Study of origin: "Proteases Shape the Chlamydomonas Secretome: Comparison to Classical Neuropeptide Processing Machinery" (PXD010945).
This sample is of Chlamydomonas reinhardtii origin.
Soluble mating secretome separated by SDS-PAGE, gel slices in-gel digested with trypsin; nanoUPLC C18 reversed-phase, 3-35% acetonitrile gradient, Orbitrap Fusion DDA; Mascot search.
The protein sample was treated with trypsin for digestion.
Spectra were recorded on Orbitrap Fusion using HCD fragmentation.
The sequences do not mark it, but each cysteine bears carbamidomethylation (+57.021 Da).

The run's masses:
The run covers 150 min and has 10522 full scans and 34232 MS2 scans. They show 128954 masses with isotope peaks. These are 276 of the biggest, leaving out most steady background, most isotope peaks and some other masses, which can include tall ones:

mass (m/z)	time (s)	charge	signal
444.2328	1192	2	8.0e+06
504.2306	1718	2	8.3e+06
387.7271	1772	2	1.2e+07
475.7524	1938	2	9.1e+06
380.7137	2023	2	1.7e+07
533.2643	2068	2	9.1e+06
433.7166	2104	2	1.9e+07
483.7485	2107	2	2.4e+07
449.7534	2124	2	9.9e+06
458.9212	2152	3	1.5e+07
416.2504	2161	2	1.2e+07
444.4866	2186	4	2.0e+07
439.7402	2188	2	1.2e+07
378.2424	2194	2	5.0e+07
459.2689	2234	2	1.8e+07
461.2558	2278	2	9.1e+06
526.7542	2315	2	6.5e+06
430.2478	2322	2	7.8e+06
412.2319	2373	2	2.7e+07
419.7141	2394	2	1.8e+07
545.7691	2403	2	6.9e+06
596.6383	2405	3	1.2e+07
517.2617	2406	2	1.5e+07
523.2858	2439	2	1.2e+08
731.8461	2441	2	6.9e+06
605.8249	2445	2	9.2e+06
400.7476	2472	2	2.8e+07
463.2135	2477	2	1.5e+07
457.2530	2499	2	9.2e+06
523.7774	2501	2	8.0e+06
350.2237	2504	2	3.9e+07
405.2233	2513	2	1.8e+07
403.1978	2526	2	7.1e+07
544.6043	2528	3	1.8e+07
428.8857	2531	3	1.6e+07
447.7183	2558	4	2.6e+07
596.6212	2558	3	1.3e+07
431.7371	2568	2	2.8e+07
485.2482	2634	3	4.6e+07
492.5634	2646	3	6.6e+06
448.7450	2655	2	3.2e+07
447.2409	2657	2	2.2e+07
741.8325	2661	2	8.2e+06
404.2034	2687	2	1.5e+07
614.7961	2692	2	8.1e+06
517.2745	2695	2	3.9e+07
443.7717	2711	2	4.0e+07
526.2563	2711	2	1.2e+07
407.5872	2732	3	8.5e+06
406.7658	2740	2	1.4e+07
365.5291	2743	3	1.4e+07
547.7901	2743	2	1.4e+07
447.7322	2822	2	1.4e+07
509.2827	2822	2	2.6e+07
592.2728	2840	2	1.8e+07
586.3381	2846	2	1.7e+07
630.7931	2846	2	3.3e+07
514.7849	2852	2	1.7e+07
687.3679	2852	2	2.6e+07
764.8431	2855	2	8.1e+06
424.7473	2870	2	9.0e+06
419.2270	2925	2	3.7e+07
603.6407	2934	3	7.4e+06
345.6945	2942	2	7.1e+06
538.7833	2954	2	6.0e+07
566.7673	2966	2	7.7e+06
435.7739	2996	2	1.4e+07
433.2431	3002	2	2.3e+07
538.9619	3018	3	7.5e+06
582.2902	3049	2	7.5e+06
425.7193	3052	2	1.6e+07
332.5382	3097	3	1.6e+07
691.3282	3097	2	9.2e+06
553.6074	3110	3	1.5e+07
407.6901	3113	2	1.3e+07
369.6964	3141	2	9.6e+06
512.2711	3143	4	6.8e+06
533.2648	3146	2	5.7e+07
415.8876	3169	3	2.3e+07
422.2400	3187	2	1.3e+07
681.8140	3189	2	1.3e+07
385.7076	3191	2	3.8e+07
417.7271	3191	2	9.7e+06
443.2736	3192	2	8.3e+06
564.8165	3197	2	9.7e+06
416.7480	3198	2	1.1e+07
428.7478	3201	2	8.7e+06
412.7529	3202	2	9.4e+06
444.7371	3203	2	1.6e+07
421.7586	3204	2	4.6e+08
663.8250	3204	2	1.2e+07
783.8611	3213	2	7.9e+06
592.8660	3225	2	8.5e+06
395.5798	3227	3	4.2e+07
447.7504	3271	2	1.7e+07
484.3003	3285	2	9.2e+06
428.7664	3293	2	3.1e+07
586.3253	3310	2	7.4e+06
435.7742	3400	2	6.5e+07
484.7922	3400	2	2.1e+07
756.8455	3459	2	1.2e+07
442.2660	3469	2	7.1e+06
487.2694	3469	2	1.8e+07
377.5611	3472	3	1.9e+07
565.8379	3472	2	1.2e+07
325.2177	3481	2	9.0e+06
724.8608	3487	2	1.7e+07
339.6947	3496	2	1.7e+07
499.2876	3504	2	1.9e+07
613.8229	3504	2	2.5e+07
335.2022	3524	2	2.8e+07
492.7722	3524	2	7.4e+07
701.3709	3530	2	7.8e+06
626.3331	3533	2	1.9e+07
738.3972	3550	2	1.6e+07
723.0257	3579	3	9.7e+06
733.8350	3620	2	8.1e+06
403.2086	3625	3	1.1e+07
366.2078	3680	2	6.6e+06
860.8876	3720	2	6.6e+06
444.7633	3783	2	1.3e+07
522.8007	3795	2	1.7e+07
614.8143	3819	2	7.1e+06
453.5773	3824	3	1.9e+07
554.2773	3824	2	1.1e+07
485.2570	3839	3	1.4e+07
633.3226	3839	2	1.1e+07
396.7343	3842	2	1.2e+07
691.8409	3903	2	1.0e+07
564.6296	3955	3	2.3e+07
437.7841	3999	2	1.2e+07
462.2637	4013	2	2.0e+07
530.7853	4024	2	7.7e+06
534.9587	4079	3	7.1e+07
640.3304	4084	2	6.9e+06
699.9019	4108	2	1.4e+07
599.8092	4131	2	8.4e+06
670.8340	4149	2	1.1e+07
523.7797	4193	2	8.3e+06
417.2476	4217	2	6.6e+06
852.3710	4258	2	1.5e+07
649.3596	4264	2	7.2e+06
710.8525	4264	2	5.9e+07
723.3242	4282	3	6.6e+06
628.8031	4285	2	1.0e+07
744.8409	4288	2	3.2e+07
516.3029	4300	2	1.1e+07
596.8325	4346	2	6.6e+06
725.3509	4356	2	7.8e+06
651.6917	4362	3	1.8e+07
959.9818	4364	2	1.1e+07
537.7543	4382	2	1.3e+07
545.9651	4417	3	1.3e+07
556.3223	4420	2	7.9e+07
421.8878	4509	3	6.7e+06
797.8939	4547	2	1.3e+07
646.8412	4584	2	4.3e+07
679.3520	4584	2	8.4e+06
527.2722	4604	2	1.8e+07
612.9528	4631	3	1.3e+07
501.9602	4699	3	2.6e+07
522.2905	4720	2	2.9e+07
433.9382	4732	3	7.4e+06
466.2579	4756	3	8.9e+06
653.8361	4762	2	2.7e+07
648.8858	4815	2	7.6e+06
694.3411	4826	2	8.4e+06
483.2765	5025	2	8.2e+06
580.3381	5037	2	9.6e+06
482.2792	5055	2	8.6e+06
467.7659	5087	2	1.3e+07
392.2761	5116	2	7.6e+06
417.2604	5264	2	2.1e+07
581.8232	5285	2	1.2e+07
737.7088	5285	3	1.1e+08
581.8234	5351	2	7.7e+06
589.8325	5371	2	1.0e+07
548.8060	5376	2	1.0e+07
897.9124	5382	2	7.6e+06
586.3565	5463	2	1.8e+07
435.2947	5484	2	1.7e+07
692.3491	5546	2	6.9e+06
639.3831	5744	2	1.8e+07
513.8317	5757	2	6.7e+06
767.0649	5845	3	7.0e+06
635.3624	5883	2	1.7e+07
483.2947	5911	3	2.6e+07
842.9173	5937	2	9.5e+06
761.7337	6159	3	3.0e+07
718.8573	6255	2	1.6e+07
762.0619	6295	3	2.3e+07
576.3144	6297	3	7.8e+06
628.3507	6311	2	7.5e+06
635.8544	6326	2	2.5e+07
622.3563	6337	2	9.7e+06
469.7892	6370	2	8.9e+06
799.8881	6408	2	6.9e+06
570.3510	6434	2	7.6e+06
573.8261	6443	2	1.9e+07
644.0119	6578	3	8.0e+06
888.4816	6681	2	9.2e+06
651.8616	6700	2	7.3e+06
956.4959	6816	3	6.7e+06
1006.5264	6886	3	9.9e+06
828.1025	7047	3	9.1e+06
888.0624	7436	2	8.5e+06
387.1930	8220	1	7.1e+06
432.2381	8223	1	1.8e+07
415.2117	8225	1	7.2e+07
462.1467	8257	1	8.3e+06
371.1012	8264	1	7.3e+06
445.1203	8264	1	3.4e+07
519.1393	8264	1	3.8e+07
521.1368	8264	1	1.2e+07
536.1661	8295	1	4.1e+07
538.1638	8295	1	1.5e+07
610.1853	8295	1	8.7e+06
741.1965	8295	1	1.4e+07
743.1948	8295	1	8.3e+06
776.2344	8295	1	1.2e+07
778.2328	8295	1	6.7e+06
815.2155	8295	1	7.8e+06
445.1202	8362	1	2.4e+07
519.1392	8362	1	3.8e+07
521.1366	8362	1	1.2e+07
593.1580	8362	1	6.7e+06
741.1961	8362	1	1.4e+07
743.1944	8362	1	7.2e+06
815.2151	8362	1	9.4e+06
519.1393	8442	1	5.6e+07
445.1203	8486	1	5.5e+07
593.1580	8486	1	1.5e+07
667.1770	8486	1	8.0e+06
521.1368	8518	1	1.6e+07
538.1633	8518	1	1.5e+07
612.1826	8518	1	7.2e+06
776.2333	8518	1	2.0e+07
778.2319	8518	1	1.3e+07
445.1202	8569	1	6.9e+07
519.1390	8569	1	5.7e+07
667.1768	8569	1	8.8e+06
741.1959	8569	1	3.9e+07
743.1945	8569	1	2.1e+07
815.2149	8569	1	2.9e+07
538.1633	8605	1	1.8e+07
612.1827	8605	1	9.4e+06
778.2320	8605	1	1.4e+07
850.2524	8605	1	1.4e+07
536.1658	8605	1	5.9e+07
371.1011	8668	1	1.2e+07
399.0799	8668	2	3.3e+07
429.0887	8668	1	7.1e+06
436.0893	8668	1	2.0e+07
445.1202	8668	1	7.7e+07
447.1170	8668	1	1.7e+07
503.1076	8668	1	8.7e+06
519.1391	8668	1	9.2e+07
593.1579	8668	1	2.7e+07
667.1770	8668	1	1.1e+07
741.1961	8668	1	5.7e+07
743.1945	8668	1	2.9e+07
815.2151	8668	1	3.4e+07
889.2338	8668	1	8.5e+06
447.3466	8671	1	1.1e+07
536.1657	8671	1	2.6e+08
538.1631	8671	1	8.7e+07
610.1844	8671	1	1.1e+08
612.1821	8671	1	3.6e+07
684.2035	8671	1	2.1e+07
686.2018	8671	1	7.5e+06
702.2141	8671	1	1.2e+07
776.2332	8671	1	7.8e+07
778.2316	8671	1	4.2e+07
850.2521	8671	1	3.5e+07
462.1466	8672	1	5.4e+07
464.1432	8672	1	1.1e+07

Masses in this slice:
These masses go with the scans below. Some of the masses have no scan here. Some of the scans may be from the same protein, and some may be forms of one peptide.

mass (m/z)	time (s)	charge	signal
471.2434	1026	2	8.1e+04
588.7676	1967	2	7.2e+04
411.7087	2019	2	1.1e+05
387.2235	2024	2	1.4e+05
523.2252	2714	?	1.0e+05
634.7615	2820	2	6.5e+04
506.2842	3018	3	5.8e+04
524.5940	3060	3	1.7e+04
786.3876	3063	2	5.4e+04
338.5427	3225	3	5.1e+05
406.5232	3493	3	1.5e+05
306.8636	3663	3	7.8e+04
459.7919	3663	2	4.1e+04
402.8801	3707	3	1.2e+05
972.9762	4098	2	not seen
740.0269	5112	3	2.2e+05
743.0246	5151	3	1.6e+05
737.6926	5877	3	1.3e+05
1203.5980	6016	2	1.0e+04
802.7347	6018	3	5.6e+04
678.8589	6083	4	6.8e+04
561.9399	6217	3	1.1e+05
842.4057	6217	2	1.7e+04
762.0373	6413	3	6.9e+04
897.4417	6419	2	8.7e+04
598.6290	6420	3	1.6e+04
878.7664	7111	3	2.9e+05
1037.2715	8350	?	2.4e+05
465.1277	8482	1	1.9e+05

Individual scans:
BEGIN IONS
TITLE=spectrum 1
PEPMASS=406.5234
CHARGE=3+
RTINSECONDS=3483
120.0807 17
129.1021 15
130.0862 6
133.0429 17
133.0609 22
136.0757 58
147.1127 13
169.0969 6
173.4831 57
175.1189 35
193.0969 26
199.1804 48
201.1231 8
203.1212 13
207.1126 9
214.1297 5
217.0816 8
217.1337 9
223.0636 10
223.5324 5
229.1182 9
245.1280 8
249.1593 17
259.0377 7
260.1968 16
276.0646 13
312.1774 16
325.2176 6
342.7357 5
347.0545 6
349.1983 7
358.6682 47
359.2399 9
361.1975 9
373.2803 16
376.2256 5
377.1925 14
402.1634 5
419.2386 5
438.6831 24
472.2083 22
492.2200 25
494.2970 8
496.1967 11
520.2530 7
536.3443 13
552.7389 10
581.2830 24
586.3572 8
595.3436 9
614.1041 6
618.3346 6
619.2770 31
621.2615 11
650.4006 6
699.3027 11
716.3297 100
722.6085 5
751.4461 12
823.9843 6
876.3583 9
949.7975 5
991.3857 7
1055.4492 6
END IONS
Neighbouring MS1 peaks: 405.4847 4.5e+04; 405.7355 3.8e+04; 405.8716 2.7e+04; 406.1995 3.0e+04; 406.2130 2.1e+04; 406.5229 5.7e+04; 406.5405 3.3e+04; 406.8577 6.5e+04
Peaks accounted for: [(175.1189, "y1 +R"), (312.1774, "y2 +H"), (472.2083, "y3 +C"), (619.2770, "y4 +F"), (716.3297, "y5 +P"), (358.6682, "y5++"), (876.3583, "y6 +C"), (438.6831, "y6++"), (991.3857, "y7 +D"), (496.1967, "y7++"), (552.7389, "y8++ +L"), (699.3027, "y5-NH3"), (199.1804, "a2"), (201.1231, "LD-CO internal"), (217.1337, "PF-CO internal"), (229.1182, "LD internal"), (245.1280, "PF internal"), (276.0646, "DC internal"), (120.0807, "F immonium"), (133.0429, "C(cam) immonium")]
Putative IDs:
* LLDCPFCHR - confident, 99%
Protein: GST N-terminal domain-containing protein (CHLRE_10g456750v5, A8I0K9)

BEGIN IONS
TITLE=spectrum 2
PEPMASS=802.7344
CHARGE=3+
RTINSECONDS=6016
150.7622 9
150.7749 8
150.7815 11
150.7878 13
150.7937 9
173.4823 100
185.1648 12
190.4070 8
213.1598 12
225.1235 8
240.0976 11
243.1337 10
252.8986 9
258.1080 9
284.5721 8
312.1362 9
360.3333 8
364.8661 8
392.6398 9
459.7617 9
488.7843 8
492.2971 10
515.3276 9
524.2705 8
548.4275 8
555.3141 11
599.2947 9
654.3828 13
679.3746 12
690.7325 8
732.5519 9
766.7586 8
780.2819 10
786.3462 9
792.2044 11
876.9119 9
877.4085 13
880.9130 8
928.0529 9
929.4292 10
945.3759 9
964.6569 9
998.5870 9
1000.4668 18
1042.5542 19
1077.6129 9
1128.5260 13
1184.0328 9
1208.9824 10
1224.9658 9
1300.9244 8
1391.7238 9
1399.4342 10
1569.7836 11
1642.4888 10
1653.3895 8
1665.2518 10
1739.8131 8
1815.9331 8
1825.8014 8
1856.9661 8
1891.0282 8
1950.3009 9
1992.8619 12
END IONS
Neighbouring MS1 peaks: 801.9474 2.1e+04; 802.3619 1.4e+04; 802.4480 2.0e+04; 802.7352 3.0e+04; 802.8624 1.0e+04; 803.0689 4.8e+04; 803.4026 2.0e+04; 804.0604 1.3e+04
Peaks accounted for: [(599.2947, "y4"), (929.4292, "y7 +CAV"), (1000.4668, "y8 +A"), (1128.5260, "y9 +Q"), (876.9119, "y16++"), (555.3141, "b5"), (654.3828, "b6 +V"), (225.1235, "b2-NH3"), (877.4085, "y16++ isotope")]
Putative IDs:
* IQVDVVPVGANGEQACAVNYFR - probable, 90%
Protein: Uncharacterized protein (CHLRE_16g651550v5, A8J9F6)

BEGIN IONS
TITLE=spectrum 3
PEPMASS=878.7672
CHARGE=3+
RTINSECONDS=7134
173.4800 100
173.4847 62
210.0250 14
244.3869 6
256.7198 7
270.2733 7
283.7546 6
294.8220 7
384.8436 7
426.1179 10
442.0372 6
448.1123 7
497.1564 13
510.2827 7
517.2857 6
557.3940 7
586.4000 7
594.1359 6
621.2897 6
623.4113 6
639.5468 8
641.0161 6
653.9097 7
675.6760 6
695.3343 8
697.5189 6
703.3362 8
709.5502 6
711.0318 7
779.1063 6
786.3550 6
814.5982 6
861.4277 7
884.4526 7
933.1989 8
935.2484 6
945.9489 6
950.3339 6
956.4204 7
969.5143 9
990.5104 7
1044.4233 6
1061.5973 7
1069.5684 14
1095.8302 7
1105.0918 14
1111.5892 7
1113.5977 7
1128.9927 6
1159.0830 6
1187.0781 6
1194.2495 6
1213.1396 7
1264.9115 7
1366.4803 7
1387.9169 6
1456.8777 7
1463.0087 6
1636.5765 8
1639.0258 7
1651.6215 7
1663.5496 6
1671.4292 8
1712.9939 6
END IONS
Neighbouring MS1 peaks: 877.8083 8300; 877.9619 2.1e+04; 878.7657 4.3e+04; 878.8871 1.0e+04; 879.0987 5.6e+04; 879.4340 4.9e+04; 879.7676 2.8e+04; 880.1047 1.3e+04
Peaks accounted for: none
Putative IDs: no peptide assigned

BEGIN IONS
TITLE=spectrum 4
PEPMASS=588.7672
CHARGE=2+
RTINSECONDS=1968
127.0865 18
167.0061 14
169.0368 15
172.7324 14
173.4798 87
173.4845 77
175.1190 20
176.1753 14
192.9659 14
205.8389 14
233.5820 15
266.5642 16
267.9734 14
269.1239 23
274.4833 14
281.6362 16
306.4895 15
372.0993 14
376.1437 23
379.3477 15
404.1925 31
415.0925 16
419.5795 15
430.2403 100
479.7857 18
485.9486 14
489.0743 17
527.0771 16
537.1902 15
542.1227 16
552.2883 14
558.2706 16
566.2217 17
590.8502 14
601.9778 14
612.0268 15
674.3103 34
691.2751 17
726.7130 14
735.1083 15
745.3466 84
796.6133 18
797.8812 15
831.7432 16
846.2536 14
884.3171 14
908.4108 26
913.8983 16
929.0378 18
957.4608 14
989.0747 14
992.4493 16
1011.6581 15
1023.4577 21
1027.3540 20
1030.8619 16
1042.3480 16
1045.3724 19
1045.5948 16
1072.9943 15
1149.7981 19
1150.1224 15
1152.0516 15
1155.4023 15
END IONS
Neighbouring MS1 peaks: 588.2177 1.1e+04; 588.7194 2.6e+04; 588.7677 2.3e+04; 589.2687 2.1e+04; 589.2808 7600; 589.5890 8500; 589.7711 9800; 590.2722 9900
Peaks accounted for: [(175.1190, "y1 +R"), (430.2403, "y4 +PTG"), (674.3103, "y6 +ED"), (745.3466, "y7 +A"), (908.4108, "y8 +Y"), (269.1239, "b3 +GPN"), (127.0865, "a2")]
Putative IDs:
* GPNYAEDPTGR - confident, 99%
Protein: Uncharacterized protein (CHLRE_16g688450v5, A0A2K3CU42)

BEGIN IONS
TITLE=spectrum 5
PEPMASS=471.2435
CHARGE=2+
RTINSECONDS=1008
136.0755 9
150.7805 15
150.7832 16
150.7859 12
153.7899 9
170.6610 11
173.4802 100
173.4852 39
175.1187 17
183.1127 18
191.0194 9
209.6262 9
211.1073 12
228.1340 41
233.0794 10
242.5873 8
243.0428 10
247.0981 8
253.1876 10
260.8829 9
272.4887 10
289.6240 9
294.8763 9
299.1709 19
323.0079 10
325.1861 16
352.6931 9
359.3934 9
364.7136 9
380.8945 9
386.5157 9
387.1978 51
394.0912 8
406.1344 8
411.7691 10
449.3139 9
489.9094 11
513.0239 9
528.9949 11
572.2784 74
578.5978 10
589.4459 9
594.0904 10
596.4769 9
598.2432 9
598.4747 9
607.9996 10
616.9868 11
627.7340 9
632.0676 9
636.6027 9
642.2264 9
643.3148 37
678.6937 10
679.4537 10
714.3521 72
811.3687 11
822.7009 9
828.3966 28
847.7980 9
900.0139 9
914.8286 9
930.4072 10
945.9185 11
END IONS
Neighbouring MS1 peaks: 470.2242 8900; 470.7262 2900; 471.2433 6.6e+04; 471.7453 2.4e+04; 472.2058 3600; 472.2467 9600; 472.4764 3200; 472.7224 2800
Peaks accounted for: [(175.1187, "y1 +R"), (387.1978, "y3 +PD"), (572.2784, "y5 +GQ"), (643.3148, "y6 +A"), (714.3521, "y7 +A"), (828.3966, "y8 +N"), (228.1340, "b2 +LN"), (299.1709, "b3 +A"), (811.3687, "y8-NH3"), (211.1073, "b2-NH3")]
Putative IDs:
* LNAAGQPDR - confident, 99%
Protein: Thiol methyltransferase 2 (CHLRE_04g215600v5, A0A2K3DTR3)

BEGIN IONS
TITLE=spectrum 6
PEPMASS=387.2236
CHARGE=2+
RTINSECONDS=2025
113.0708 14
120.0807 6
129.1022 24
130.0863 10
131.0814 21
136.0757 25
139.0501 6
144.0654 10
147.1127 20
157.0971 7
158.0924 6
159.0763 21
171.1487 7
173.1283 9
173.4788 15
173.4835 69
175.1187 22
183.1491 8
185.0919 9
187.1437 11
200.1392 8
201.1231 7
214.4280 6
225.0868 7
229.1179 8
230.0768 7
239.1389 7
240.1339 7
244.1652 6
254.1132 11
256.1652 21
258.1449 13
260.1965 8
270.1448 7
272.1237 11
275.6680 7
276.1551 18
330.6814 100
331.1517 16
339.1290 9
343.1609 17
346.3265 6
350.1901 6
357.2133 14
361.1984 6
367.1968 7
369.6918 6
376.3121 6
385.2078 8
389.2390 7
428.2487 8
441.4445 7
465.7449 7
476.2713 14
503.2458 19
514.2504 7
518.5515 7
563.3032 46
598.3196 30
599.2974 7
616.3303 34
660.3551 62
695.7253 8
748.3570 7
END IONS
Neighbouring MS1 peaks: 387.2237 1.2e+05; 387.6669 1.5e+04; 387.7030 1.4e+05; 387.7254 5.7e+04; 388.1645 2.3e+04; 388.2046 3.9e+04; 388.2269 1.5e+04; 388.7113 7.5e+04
Peaks accounted for: [(147.1127, "y1 +K"), (276.1551, "y2 +E"), (389.2390, "y3 +I"), (476.2713, "y4 +S"), (563.3032, "y5 +S"), (660.3551, "y6 +P"), (330.6814, "y6++"), (385.2078, "b4"), (129.1022, "y1-H2O"), (130.0863, "y1-NH3"), (258.1449, "y2-H2O"), (367.1968, "b4-H2O"), (183.1491, "a2"), (357.2133, "a4"), (254.1132, "PSS-H2O internal"), (272.1237, "PSS internal"), (514.2504, "PSSIE internal")]
Putative IDs:
* LPSSIEK - confident, 99%
Protein: Uncharacterized protein (CHLRE_16g651550v5, A8J9F6)

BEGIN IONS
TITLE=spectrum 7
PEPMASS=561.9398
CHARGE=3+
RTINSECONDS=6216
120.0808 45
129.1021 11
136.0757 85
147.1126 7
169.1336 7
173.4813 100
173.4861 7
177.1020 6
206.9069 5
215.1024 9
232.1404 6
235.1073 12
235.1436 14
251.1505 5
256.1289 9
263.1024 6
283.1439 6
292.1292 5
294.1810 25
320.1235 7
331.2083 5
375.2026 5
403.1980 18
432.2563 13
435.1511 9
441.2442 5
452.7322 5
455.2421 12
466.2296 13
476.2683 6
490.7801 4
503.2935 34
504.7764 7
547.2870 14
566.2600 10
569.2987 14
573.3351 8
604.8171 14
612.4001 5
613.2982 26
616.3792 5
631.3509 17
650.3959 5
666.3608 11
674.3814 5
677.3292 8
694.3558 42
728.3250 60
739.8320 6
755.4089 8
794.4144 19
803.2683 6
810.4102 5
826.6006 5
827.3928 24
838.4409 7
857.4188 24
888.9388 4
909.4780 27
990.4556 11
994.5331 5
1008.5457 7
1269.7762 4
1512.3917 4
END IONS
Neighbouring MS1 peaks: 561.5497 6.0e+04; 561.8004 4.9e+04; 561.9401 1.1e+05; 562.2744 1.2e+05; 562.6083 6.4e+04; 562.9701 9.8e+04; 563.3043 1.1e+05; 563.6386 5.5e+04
Peaks accounted for: [(147.1126, "y1 +K"), (294.1810, "y2 +F"), (466.2296, "y4 +GD"), (613.2982, "y5 +F"), (728.3250, "y6 +D"), (827.3928, "y7 +V"), (990.4556, "y8 +Y"), (547.2870, "b5"), (694.3558, "b6 +F"), (857.4188, "b7 +Y"), (129.1021, "y1-H2O"), (677.3292, "b6-NH3"), (666.3608, "a6"), (215.1024, "VD internal"), (235.1073, "DF-CO internal"), (256.1289, "PSA internal"), (263.1024, "DF internal"), (320.1235, "DFG internal"), (403.1980, "PSAF internal"), (435.1511, "DFGD internal"), (566.2600, "PSAFY internal"), (120.0808, "F immonium"), (136.0757, "Y immonium")]
Putative IDs:
* KYPSAFYVDFGDFK - confident, 99%
Protein: DUF2470 domain-containing protein (CHLRE_02g098250v5, A8I247)

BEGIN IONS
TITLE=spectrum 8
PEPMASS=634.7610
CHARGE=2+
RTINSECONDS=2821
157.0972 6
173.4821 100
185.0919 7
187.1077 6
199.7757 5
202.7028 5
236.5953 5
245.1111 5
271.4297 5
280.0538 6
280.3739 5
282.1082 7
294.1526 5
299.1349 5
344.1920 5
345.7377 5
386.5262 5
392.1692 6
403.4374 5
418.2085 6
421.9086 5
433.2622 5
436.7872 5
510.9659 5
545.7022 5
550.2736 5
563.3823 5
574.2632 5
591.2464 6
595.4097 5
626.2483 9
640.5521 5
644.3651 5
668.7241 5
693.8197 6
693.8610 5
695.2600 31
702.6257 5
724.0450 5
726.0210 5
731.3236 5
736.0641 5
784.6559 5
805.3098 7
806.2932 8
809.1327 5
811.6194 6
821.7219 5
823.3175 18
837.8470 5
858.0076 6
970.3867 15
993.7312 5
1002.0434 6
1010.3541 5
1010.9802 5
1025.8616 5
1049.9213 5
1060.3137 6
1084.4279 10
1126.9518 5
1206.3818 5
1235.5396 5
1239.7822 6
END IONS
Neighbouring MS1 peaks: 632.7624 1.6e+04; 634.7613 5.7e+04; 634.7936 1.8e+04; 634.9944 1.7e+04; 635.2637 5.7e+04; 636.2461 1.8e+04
Peaks accounted for: [(392.1692, "y3 +CGR"), (695.2600, "y6 +GMD"), (823.3175, "y7 +Q"), (970.3867, "y8 +F"), (1084.4279, "y9 +N"), (591.2464, "y10++ +P"), (185.0919, "b2 +SP"), (299.1349, "b3 +N"), (574.2632, "b5 +FQ"), (805.3098, "y7-H2O"), (806.2932, "y7-NH3"), (282.1082, "b3-NH3"), (157.0972, "a2"), (626.2483, "prec-NH3++")]
Putative IDs:
* SPNFQGMDCGR - confident, 99%
Protein: DUF2470 domain-containing protein (CHLRE_02g098250v5, A8I247)

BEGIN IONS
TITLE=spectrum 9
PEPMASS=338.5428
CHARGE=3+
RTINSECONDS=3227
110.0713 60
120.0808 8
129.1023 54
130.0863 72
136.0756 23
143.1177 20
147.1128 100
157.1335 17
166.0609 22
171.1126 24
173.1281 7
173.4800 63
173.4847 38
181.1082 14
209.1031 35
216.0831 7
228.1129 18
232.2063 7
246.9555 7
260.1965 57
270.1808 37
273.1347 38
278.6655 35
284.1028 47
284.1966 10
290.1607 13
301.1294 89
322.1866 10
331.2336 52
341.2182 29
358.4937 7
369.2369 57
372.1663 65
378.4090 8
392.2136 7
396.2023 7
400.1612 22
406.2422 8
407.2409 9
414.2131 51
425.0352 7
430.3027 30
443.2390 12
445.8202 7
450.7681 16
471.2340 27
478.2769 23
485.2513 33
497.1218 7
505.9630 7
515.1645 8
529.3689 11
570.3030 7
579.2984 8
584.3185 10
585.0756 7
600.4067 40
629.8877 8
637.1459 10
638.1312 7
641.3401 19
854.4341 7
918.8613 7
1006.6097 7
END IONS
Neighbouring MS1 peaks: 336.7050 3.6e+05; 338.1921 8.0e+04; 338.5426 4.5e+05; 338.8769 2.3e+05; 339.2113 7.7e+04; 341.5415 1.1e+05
Peaks accounted for: [(147.1128, "y1 +K"), (260.1965, "y2 +L"), (331.2336, "y3 +A"), (430.3027, "y4 +V"), (529.3689, "y5 +V"), (600.4067, "y6 +A"), (369.2369, "y7++ +H"), (450.7681, "y8++ +Y"), (414.2131, "b3 +LYH"), (485.2513, "b4 +A"), (584.3185, "b5 +V"), (129.1023, "y1-H2O"), (130.0863, "y1-NH3"), (396.2023, "b3-H2O"), (270.1808, "AVV internal"), (284.1966, "VAL internal"), (341.2182, "AVVA internal"), (372.1663, "YHA internal"), (407.2409, "HAVV internal"), (471.2340, "YHAV internal"), (110.0713, "H immonium"), (136.0756, "Y immonium")]
Putative IDs:
* LYHAVVALK - confident, 99%
Protein: GST N-terminal domain-containing protein (CHLRE_10g456750v5, A8I0K9)

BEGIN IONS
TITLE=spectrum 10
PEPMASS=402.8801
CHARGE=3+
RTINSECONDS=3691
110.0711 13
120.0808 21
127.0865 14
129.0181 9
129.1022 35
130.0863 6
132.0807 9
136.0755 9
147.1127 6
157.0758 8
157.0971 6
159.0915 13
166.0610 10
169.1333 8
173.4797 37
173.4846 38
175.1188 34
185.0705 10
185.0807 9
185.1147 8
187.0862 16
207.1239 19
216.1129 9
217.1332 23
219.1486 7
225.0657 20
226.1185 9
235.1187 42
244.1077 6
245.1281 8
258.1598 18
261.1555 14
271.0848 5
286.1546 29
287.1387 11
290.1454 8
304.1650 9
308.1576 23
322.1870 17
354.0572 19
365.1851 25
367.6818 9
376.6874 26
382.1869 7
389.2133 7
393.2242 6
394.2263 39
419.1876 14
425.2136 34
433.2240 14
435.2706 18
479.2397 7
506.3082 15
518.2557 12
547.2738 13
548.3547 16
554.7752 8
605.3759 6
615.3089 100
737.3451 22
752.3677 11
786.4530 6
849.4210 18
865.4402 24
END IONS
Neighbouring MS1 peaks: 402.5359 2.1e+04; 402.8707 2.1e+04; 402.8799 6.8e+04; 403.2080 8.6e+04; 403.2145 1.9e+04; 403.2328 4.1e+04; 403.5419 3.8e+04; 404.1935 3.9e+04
Peaks accounted for: [(175.1188, "y1 +R"), (290.1454, "y2 +D"), (419.1876, "y3 +E"), (518.2557, "y4 +V"), (615.3089, "y5 +P"), (308.1576, "y5++"), (752.3677, "y6 +H"), (376.6874, "y6++"), (849.4210, "y7 +P"), (425.2136, "y7++"), (547.2738, "y9++ +PF"), (365.1851, "y9+++"), (367.6818, "y6-H2O++"), (382.1869, "FPH internal"), (479.2397, "PFPH internal"), (110.0711, "H immonium"), (120.0808, "F immonium")]
Putative IDs:
* LPFPHPVEDR - confident, 99%
Protein: DUF2470 domain-containing protein (CHLRE_02g098250v5, A8I247)

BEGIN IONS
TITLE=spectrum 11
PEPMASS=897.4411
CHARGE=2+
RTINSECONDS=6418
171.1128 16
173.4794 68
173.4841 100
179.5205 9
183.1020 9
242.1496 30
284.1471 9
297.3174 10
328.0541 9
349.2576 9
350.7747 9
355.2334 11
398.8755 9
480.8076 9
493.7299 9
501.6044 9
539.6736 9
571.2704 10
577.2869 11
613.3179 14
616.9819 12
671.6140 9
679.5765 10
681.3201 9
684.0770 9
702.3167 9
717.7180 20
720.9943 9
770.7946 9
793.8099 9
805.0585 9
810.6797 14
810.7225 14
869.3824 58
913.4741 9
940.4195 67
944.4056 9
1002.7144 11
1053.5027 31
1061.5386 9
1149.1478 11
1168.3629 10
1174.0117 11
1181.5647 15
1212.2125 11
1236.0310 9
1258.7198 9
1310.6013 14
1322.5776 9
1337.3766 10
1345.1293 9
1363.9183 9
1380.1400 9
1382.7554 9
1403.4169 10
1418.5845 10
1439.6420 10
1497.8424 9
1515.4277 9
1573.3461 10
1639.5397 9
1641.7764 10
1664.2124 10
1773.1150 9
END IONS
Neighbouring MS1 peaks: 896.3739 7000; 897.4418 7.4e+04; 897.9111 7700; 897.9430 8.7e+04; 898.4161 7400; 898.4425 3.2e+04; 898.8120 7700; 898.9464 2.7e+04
Peaks accounted for: [(681.3201, "y5"), (869.3824, "y7 +GM"), (940.4195, "y8 +A"), (1053.5027, "y9 +L"), (1181.5647, "y10 +Q"), (1310.6013, "y11 +E"), (1439.6420, "y12 +E"), (171.1128, "b2 +VA"), (242.1496, "b3 +A"), (355.2334, "b4 +L"), (613.3179, "b6 +EE")]
Putative IDs:
* VAALEEQLAGMDDYLR - confident, 99%
Protein: GST N-terminal domain-containing protein (CHLRE_10g456750v5, A8I0K9)

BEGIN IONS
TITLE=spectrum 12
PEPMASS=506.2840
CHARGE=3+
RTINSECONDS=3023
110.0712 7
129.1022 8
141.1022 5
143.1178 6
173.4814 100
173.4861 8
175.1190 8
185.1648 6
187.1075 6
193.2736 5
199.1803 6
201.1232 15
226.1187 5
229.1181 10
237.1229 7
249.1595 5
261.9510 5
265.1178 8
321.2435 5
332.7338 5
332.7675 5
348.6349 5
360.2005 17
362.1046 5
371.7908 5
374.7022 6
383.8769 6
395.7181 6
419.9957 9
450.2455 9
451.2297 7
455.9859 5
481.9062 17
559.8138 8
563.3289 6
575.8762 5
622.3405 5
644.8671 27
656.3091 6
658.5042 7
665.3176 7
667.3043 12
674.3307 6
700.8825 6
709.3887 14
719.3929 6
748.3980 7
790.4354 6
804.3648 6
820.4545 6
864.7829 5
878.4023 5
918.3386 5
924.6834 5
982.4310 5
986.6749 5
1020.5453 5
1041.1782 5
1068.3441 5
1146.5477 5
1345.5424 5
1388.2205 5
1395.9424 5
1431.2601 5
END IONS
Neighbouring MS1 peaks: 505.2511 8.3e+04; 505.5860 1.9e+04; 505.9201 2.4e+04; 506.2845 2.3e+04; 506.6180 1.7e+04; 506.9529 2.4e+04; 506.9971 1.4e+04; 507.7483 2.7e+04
Peaks accounted for: [(820.4545, "y6"), (559.8138, "y9++ +QVA"), (644.8671, "y11++ +AV"), (709.3887, "y12++ +E"), (229.1181, "b2 +VE"), (129.1022, "y1-H2O"), (201.1232, "a2"), (110.0712, "H immonium")]
Putative IDs:
* VEAVQVAHRPWPK - possible, 55%
Protein: FAD dependent oxidoreductase domain-containing protein (CHLRE_16g690767v5, A0A2K3CW93), if the peptide is right
Likely co-fragmented peptide: APQAAGTIHTDFER, 3+, precursor 505.25. Ions: y1 175.1190, y3 451.2297, y5 667.3043, y6 804.3648, y10 1146.5477

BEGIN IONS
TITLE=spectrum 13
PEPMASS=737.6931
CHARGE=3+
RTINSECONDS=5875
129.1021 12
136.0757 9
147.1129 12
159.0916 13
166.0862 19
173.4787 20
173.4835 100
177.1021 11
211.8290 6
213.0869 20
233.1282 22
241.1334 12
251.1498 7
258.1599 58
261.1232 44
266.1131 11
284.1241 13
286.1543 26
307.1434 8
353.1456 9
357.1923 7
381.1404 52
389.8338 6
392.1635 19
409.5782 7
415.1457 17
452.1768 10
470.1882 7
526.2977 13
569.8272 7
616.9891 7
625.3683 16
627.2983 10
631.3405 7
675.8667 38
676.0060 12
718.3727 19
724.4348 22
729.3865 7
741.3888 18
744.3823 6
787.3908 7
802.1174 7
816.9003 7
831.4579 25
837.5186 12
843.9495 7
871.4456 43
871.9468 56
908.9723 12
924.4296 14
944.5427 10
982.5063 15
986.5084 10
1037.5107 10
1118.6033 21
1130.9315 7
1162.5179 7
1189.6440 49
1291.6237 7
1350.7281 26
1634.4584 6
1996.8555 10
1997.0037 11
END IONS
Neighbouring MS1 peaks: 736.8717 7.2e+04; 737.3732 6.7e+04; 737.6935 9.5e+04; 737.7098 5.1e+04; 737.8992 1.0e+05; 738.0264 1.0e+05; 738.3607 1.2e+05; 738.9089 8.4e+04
Peaks accounted for: [(147.1129, "y1 +K"), (526.2977, "y4 +HLE"), (625.3683, "y5 +V"), (724.4348, "y6 +V"), (837.5186, "y7 +I"), (569.8272, "y10++ +SDV"), (1350.7281, "y12 +PD"), (675.8667, "y12++"), (741.3888, "y13++ +M"), (871.4456, "y15++ +PY"), (284.1241, "b3 +EGP"), (470.1882, "b5 +DA"), (129.1021, "y1-H2O"), (266.1131, "b3-H2O"), (381.1404, "b4-H2O"), (452.1768, "b5-H2O"), (392.1635, "PYM internal"), (415.1457, "PDSD internal"), (627.2983, "PDSDVI internal"), (136.0757, "Y immonium"), (871.9468, "y15++ isotope")]
Putative IDs:
* EGPDAPYMPDSDVIVVHLEK - confident, 99%
Protein: GST N-terminal domain-containing protein (CHLRE_10g456750v5, A8I0K9)

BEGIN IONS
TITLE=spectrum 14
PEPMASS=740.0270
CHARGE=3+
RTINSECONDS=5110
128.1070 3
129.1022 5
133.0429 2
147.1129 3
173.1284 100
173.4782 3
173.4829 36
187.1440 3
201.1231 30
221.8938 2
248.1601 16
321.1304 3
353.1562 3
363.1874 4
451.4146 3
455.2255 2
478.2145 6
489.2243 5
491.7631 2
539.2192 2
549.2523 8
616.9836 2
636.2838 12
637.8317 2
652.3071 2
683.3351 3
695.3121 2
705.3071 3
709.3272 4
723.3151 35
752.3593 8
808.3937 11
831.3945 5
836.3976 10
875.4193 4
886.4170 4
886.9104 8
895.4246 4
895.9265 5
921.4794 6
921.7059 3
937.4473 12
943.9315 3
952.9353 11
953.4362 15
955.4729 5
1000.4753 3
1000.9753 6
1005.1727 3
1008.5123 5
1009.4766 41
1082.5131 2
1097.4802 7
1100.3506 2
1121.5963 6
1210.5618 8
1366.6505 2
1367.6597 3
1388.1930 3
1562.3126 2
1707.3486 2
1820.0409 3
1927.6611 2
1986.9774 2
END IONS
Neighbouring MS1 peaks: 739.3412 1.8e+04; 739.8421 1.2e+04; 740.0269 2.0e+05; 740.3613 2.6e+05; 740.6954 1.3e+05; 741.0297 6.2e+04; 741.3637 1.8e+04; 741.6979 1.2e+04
Peaks accounted for: [(147.1129, "y1 +K"), (248.1601, "y2 +T"), (363.1874, "y3 +D"), (478.2145, "y4 +D"), (549.2523, "y5 +A"), (636.2838, "y6 +S"), (723.3151, "y7 +S"), (836.3976, "y8 +L"), (937.4473, "y9 +T"), (1097.4802, "y10 +C"), (1210.5618, "y11 +L"), (1366.6505, "y13 +GV"), (752.3593, "y14++ +H"), (831.3945, "y16++ +GT"), (895.4246, "y17++ +Q"), (952.9353, "y18++ +D"), (1009.4766, "y19++ +L"), (201.1231, "b2 +TV"), (455.2255, "b9++"), (1008.5123, "b10 +V"), (1121.5963, "b11 +L"), (129.1022, "y1-H2O"), (705.3071, "y7-H2O"), (353.1562, "y7-H2O++"), (886.4170, "y17-H2O++"), (886.9104, "y17-NH3++"), (943.9315, "y18-H2O++"), (1000.4753, "y19-H2O++"), (173.1284, "a2"), (133.0429, "C(cam) immonium"), (895.9265, "y17++ isotope"), (953.4362, "y18++ isotope"), (1000.9753, "y19-H2O++ isotope"), (1367.6597, "y13 isotope")]
Putative IDs:
* TVLDQGTHGVLCTLSSADDTK - confident, 99%
Protein: DUF2470 domain-containing protein (CHLRE_02g098250v5, A8I247)

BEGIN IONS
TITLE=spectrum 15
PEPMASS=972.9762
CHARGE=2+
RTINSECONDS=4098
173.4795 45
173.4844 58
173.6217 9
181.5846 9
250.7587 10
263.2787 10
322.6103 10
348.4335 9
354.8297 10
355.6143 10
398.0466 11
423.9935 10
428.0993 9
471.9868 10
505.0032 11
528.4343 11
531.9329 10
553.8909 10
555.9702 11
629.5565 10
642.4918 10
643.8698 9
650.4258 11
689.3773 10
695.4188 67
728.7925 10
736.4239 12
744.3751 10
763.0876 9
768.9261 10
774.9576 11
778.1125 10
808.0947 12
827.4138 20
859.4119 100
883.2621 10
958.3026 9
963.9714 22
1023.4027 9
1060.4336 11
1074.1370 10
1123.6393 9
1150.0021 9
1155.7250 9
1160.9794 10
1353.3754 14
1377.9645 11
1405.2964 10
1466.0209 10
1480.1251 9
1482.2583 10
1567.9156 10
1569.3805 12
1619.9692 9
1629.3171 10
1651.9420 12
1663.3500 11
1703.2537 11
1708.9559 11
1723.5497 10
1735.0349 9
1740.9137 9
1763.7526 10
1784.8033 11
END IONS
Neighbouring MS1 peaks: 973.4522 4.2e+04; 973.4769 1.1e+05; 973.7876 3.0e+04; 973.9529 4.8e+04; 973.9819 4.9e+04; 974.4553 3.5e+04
Peaks accounted for: none
Putative IDs: no peptide assigned

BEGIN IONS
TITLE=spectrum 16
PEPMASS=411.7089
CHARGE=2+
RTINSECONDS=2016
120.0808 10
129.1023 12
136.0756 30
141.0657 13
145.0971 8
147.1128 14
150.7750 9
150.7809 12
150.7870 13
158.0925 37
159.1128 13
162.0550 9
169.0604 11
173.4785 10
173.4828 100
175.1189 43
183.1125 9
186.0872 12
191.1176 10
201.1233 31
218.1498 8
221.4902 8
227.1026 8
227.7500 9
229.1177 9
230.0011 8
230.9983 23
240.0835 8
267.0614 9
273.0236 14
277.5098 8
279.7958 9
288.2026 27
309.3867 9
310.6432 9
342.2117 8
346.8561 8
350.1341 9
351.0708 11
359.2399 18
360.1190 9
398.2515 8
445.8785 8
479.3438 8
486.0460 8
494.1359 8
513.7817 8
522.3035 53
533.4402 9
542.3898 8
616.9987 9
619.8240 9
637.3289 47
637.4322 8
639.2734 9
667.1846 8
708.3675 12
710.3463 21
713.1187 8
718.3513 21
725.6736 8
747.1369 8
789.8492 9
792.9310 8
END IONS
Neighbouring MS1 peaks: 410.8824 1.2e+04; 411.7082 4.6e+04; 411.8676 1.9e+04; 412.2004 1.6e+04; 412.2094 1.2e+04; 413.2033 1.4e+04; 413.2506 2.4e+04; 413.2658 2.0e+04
Peaks accounted for: [(175.1189, "y1 +R"), (288.2026, "y2 +L"), (359.2399, "y3 +A"), (522.3035, "y4 +Y"), (637.3289, "y5 +D"), (708.3675, "y6 +A"), (186.0872, "b2 +NA"), (342.2117, "y3-NH3"), (169.0604, "b2-NH3"), (158.0925, "a2"), (350.1341, "ADY internal"), (136.0756, "Y immonium")]
Putative IDs:
* NADYALR - confident, 99%
Protein: SOUL heme-binding protein (CHLRE_11g467784v5, A0A2K3D804)

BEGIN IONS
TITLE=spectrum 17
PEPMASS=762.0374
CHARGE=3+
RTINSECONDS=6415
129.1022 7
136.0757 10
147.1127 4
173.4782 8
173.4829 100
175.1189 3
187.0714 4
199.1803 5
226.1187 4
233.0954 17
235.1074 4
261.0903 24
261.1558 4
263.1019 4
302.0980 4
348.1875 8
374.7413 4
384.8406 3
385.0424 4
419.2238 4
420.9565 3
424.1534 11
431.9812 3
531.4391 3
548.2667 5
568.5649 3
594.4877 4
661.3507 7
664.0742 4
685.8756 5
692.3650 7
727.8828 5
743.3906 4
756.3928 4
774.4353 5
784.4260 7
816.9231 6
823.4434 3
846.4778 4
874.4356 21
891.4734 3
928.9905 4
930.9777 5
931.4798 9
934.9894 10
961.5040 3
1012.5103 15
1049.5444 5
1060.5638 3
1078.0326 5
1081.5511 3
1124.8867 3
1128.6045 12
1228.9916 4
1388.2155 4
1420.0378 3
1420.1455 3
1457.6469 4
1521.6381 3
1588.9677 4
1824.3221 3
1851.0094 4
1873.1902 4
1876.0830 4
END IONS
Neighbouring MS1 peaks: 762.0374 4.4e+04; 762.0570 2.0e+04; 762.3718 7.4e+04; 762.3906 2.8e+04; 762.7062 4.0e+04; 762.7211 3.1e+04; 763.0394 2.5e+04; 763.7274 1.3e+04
Peaks accounted for: [(147.1127, "y1 +K"), (261.1558, "y3 +GG"), (348.1875, "y4 +S"), (419.2238, "y5 +A"), (548.2667, "y6 +E"), (661.3507, "y7 +L"), (774.4353, "y8 +L"), (1128.6045, "y11 +PAW"), (685.8756, "y13++ +NK"), (743.3906, "y14++ +D"), (816.9231, "y15++ +F"), (874.4356, "y16++ +D"), (930.9777, "y17++ +I"), (1012.5103, "y18++ +Y"), (261.0903, "b2 +ME"), (424.1534, "b3 +Y"), (129.1022, "y1-H2O"), (233.0954, "a2"), (136.0757, "Y immonium"), (931.4798, "y17++ isotope")]
Putative IDs:
* MEYIDFDNKPAWLLEASGGK - confident, 99%
Protein: GST N-terminal domain-containing protein (CHLRE_10g456750v5, A8I0K9)

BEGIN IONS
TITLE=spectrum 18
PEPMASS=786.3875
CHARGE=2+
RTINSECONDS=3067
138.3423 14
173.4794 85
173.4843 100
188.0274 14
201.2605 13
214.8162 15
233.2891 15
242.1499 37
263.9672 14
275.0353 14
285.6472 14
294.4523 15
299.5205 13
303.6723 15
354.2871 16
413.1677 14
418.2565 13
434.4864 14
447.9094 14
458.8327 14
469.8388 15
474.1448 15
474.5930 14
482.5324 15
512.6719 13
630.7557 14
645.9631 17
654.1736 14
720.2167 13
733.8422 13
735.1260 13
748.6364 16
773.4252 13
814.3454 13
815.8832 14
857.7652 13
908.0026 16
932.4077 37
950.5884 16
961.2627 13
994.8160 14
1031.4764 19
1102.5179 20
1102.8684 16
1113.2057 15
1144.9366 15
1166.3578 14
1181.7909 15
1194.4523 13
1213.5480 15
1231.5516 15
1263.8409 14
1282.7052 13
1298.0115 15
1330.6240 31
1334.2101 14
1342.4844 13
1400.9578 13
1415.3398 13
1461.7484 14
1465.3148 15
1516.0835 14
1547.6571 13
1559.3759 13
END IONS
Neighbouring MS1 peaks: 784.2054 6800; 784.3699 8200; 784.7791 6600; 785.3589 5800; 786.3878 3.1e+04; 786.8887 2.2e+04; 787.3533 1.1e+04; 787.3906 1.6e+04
Peaks accounted for: [(932.4077, "y8"), (1031.4764, "y9 +V"), (1102.5179, "y10 +A"), (1231.5516, "y11 +E"), (1330.6240, "y12 +V"), (242.1499, "b2 +LQ"), (1213.5480, "y11-H2O")]
Putative IDs:
* LQVEAVADEQQEGR - probable, 90%
Protein: FAD dependent oxidoreductase domain-containing protein (CHLRE_16g690767v5, A0A2K3CW93)

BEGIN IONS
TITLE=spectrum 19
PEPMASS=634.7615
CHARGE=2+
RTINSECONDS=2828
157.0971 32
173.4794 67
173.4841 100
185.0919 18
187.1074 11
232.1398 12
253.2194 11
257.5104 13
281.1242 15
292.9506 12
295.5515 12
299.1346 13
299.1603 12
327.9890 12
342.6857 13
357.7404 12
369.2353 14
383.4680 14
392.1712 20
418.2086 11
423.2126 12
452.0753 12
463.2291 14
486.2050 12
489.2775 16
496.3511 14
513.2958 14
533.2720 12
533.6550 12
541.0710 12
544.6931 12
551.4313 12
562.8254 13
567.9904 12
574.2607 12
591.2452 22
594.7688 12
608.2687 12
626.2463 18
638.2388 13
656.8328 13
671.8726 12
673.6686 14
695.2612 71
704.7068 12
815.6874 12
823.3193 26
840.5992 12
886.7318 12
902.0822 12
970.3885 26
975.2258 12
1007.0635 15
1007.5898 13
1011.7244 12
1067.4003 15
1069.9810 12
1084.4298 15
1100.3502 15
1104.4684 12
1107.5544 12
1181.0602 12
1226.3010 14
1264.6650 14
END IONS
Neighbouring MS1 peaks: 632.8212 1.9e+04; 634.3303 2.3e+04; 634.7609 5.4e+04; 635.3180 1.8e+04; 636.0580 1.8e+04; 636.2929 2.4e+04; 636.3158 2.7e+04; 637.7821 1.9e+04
Same precursor as scan 8 and at about the same time. The peaks in common include that scan's b3, b5, y3, y6, y7, y8, y9 and y10++.
Peaks accounted for: [(232.1398, "y2 +GR"), (392.1712, "y3 +C"), (638.2388, "y5 +MD"), (695.2612, "y6 +G"), (823.3193, "y7 +Q"), (970.3885, "y8 +F"), (1084.4298, "y9 +N"), (591.2452, "y10++ +P"), (185.0919, "b2 +SP"), (299.1346, "b3 +N"), (574.2607, "b5 +FQ"), (1067.4003, "y9-NH3"), (281.1242, "b3-H2O"), (157.0971, "a2"), (626.2463, "prec-NH3++")]
Putative IDs:
* SPNFQGMDCGR - confident, 99%
Protein: DUF2470 domain-containing protein (CHLRE_02g098250v5, A8I247)

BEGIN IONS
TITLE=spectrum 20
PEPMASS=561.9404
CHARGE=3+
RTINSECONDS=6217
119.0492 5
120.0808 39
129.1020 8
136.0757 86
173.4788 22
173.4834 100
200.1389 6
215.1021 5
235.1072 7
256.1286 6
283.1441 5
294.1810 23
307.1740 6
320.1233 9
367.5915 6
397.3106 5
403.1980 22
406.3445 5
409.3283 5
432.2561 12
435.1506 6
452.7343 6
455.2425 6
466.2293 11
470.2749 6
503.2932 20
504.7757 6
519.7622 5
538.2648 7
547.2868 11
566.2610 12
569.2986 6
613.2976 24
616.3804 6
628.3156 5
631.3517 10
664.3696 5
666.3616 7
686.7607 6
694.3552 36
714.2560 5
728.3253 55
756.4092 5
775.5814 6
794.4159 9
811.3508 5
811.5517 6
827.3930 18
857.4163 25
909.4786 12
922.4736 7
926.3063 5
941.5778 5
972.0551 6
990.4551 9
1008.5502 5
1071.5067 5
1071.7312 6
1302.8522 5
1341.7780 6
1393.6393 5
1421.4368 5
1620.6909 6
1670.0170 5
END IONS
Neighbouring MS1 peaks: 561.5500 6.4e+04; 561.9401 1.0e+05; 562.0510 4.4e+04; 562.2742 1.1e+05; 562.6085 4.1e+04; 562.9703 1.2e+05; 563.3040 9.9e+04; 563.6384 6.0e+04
Same precursor as scan 7 and at about the same time. The peaks in common include that scan's b6, b7, y2, y4, y5, y6, y7 and y8.
Peaks accounted for: [(294.1810, "y2 +FK"), (466.2293, "y4 +GD"), (613.2976, "y5 +F"), (728.3253, "y6 +D"), (827.3930, "y7 +V"), (990.4551, "y8 +Y"), (547.2868, "b5"), (694.3552, "b6 +F"), (857.4163, "b7 +Y"), (1071.5067, "b9 +VD"), (129.1020, "y1-H2O"), (666.3616, "a6"), (215.1021, "VD internal"), (256.1286, "PSA internal"), (320.1233, "DFG internal"), (403.1980, "PSAF internal"), (435.1506, "DFGD internal"), (566.2610, "PSAFY internal"), (120.0808, "F immonium"), (136.0757, "Y immonium")]
Putative IDs:
* KYPSAFYVDFGDFK - confident, 99%
Protein: DUF2470 domain-containing protein (CHLRE_02g098250v5, A8I247)

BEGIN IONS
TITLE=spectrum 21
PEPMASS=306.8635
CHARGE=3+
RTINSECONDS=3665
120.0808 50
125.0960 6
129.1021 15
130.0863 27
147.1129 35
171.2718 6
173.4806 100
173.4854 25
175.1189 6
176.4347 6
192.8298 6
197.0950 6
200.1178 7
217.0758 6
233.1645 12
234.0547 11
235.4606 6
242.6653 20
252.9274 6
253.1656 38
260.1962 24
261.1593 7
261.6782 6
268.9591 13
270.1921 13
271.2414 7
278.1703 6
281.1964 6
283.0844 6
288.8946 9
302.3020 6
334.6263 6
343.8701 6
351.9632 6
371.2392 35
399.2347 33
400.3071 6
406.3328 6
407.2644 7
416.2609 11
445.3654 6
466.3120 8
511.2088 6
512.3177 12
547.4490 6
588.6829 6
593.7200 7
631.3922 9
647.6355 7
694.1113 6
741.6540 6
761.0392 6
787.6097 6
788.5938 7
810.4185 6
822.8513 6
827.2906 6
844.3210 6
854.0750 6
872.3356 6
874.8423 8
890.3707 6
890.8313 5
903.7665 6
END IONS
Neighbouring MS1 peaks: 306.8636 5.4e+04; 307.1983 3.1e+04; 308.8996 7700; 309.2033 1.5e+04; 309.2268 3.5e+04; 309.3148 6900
Peaks accounted for: [(147.1129, "y1 +K"), (260.1962, "y2 +L"), (407.2644, "y3 +F"), (270.1921, "b2 +LR"), (399.2347, "b3 +E"), (200.1178, "b3++"), (512.3177, "b4 +I"), (129.1021, "y1-H2O"), (130.0863, "y1-NH3"), (253.1656, "b2-NH3"), (371.2392, "a3"), (120.0808, "F immonium")]
Putative IDs:
* LREIFLK - confident, 98%
Protein: DUF2470 domain-containing protein (CHLRE_02g098250v5, A8I247)

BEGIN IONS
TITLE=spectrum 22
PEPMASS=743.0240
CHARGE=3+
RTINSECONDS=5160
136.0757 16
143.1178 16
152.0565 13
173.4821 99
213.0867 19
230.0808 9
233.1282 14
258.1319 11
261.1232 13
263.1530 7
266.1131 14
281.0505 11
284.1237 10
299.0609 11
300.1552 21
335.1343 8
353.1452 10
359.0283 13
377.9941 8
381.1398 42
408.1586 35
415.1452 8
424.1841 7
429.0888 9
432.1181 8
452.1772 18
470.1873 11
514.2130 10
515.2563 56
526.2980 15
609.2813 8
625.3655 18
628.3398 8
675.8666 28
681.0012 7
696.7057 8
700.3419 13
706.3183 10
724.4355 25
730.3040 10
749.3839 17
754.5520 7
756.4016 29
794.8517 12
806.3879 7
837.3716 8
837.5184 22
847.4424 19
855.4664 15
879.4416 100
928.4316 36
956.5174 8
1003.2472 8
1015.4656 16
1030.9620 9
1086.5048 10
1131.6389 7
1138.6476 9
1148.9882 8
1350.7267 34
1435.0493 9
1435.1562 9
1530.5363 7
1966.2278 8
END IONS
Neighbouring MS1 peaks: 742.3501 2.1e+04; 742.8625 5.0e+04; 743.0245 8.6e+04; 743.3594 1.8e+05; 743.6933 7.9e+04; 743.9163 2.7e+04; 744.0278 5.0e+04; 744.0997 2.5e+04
Relative to scan 13, the neutral mass is about 15.99 Da heavier. Recurring here: that scan's b3, b5, y4, y5, y6, y7, y12 and y12++. Shifted by that mass, divided by the ion's charge: that scan's y13++ to 749.3839, y15++ to 879.4416.
Peaks accounted for: [(526.2980, "y4"), (625.3655, "y5 +V"), (724.4355, "y6 +V"), (837.5184, "y7 +I"), (1138.6476, "y10 +SDV"), (1350.7267, "y12 +PD"), (675.8666, "y12++"), (749.3839, "y13++ +M(ox)"), (879.4416, "y15++ +PY"), (681.0012, "y18+++ +PDA"), (284.1237, "b3 +EGP"), (470.1873, "b5 +DA"), (730.3040, "b7 +PY"), (847.4424, "y15-CH4SO++"), (266.1131, "b3-H2O"), (381.1398, "b4-H2O"), (452.1772, "b5-H2O"), (408.1586, "PYM(ox) internal"), (415.1452, "PDSD internal"), (514.2130, "PDSDV internal"), (136.0757, "Y immonium")]
Putative IDs:
* EGPDAPYM(ox)PDSDVIVVHLEK - probable, 90%
Protein: GST N-terminal domain-containing protein (CHLRE_10g456750v5, A8I0K9)

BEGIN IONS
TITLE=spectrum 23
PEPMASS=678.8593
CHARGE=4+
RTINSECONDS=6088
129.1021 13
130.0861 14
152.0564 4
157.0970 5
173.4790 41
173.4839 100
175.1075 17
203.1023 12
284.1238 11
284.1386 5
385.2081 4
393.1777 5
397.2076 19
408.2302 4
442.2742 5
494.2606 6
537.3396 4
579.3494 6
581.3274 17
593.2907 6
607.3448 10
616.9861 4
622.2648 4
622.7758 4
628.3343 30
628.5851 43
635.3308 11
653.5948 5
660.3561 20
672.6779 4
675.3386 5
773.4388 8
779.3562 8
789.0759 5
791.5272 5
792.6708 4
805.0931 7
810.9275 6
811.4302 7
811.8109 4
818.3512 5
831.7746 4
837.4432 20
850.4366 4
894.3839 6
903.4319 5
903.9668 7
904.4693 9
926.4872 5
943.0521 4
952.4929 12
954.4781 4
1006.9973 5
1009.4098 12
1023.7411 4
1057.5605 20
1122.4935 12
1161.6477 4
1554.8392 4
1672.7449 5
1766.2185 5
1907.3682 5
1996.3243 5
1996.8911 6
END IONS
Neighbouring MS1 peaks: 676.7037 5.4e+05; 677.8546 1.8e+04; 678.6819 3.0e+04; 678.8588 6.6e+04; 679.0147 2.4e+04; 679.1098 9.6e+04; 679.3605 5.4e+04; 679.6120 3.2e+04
Peaks accounted for: [(660.3561, "y6"), (773.4388, "y7 +L"), (1161.6477, "y10 +PYK"), (581.3274, "y10++"), (810.9275, "y14++"), (903.9668, "y15++ +W"), (952.4929, "y16++ +P"), (635.3308, "y16+++"), (1057.5605, "y18++ +PL"), (805.0931, "y21+++ +GEL"), (837.4432, "y22+++ +P"), (628.3343, "y22++++"), (653.5948, "y23++++ +T"), (203.1023, "b2 +TT"), (129.1021, "y1-H2O"), (130.0861, "y1-NH3"), (175.1075, "a2"), (284.1238, "PGE internal"), (385.2081, "LPSS internal"), (397.2076, "PGEL internal"), (494.2606, "PGELP internal"), (607.3448, "PGELPL internal"), (628.5851, "y22++++ isotope"), (811.4302, "y14++ isotope"), (904.4693, "y15++ isotope")]
Putative IDs:
* TTPGELPLPWSEKDPYKLPSSIEK - probable, 90%
Protein: Uncharacterized protein (CHLRE_16g651550v5, A8J9F6)

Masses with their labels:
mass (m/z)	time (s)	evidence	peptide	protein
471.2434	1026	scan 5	LNAAGQPDR	Thiol methyltransferase 2 (A0A2K3DTR3)
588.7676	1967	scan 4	GPNYAEDPTGR	Uncharacterized protein (A0A2K3CU42)
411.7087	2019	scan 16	NADYALR	SOUL heme-binding protein (A0A2K3D804)
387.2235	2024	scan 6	LPSSIEK	Uncharacterized protein (A8J9F6)
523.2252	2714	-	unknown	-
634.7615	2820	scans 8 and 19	SPNFQGMDCGR	DUF2470 domain-containing protein (A8I247)
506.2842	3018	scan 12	VEAVQVAHRPWPK (uncertain)	FAD dependent oxidoreductase domain-containing protein (A0A2K3CW93), if the peptide is right
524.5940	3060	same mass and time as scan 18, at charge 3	LQVEAVADEQQEGR	FAD dependent oxidoreductase domain-containing protein (A0A2K3CW93)
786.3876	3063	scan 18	LQVEAVADEQQEGR	FAD dependent oxidoreductase domain-containing protein (A0A2K3CW93)
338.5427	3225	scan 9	LYHAVVALK	GST N-terminal domain-containing protein (A8I0K9)
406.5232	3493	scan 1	LLDCPFCHR	GST N-terminal domain-containing protein (A8I0K9)
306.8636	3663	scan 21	LREIFLK	DUF2470 domain-containing protein (A8I247)
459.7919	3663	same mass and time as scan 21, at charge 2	LREIFLK	DUF2470 domain-containing protein (A8I247)
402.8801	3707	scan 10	LPFPHPVEDR	DUF2470 domain-containing protein (A8I247)
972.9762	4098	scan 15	unknown	-
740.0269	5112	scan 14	TVLDQGTHGVLCTLSSADDTK	DUF2470 domain-containing protein (A8I247)
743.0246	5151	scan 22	EGPDAPYM(ox)PDSDVIVVHLEK	GST N-terminal domain-containing protein (A8I0K9)
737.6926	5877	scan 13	EGPDAPYMPDSDVIVVHLEK	GST N-terminal domain-containing protein (A8I0K9)
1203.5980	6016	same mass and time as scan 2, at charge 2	IQVDVVPVGANGEQACAVNYFR	Uncharacterized protein (A8J9F6)
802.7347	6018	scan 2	IQVDVVPVGANGEQACAVNYFR	Uncharacterized protein (A8J9F6)
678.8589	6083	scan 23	TTPGELPLPWSEKDPYKLPSSIEK	Uncharacterized protein (A8J9F6)
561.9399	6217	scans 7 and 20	KYPSAFYVDFGDFK	DUF2470 domain-containing protein (A8I247)
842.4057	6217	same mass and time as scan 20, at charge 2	KYPSAFYVDFGDFK	DUF2470 domain-containing protein (A8I247)
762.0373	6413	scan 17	MEYIDFDNKPAWLLEASGGK	GST N-terminal domain-containing protein (A8I0K9)
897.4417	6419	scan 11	VAALEEQLAGMDDYLR	GST N-terminal domain-containing protein (A8I0K9)
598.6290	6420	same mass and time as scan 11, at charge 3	VAALEEQLAGMDDYLR	GST N-terminal domain-containing protein (A8I0K9)
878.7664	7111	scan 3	unknown	-
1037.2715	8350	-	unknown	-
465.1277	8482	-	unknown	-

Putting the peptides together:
- Scans 1, 9, 11, 13, 17 and 22: 5 peptides of GST N-terminal domain-containing protein (CHLRE_10g456750v5, A8I0K9). These scans cover residues 19-27, 41-60, 66-85, 123-138 and 163-171 of its 226 residues.
- Scans 2, 6 and 23: 3 peptides of Uncharacterized protein (CHLRE_16g651550v5, A8J9F6). These scans cover residues 55-78 and 194-215 of its 234 residues.
- Scans 7, 8, 10, 14, 19, 20 and 21: 5 peptides of DUF2470 domain-containing protein (CHLRE_02g098250v5, A8I247). These scans cover residues 92-112, 156-166, 184-204 and 298-307 of its 336 residues.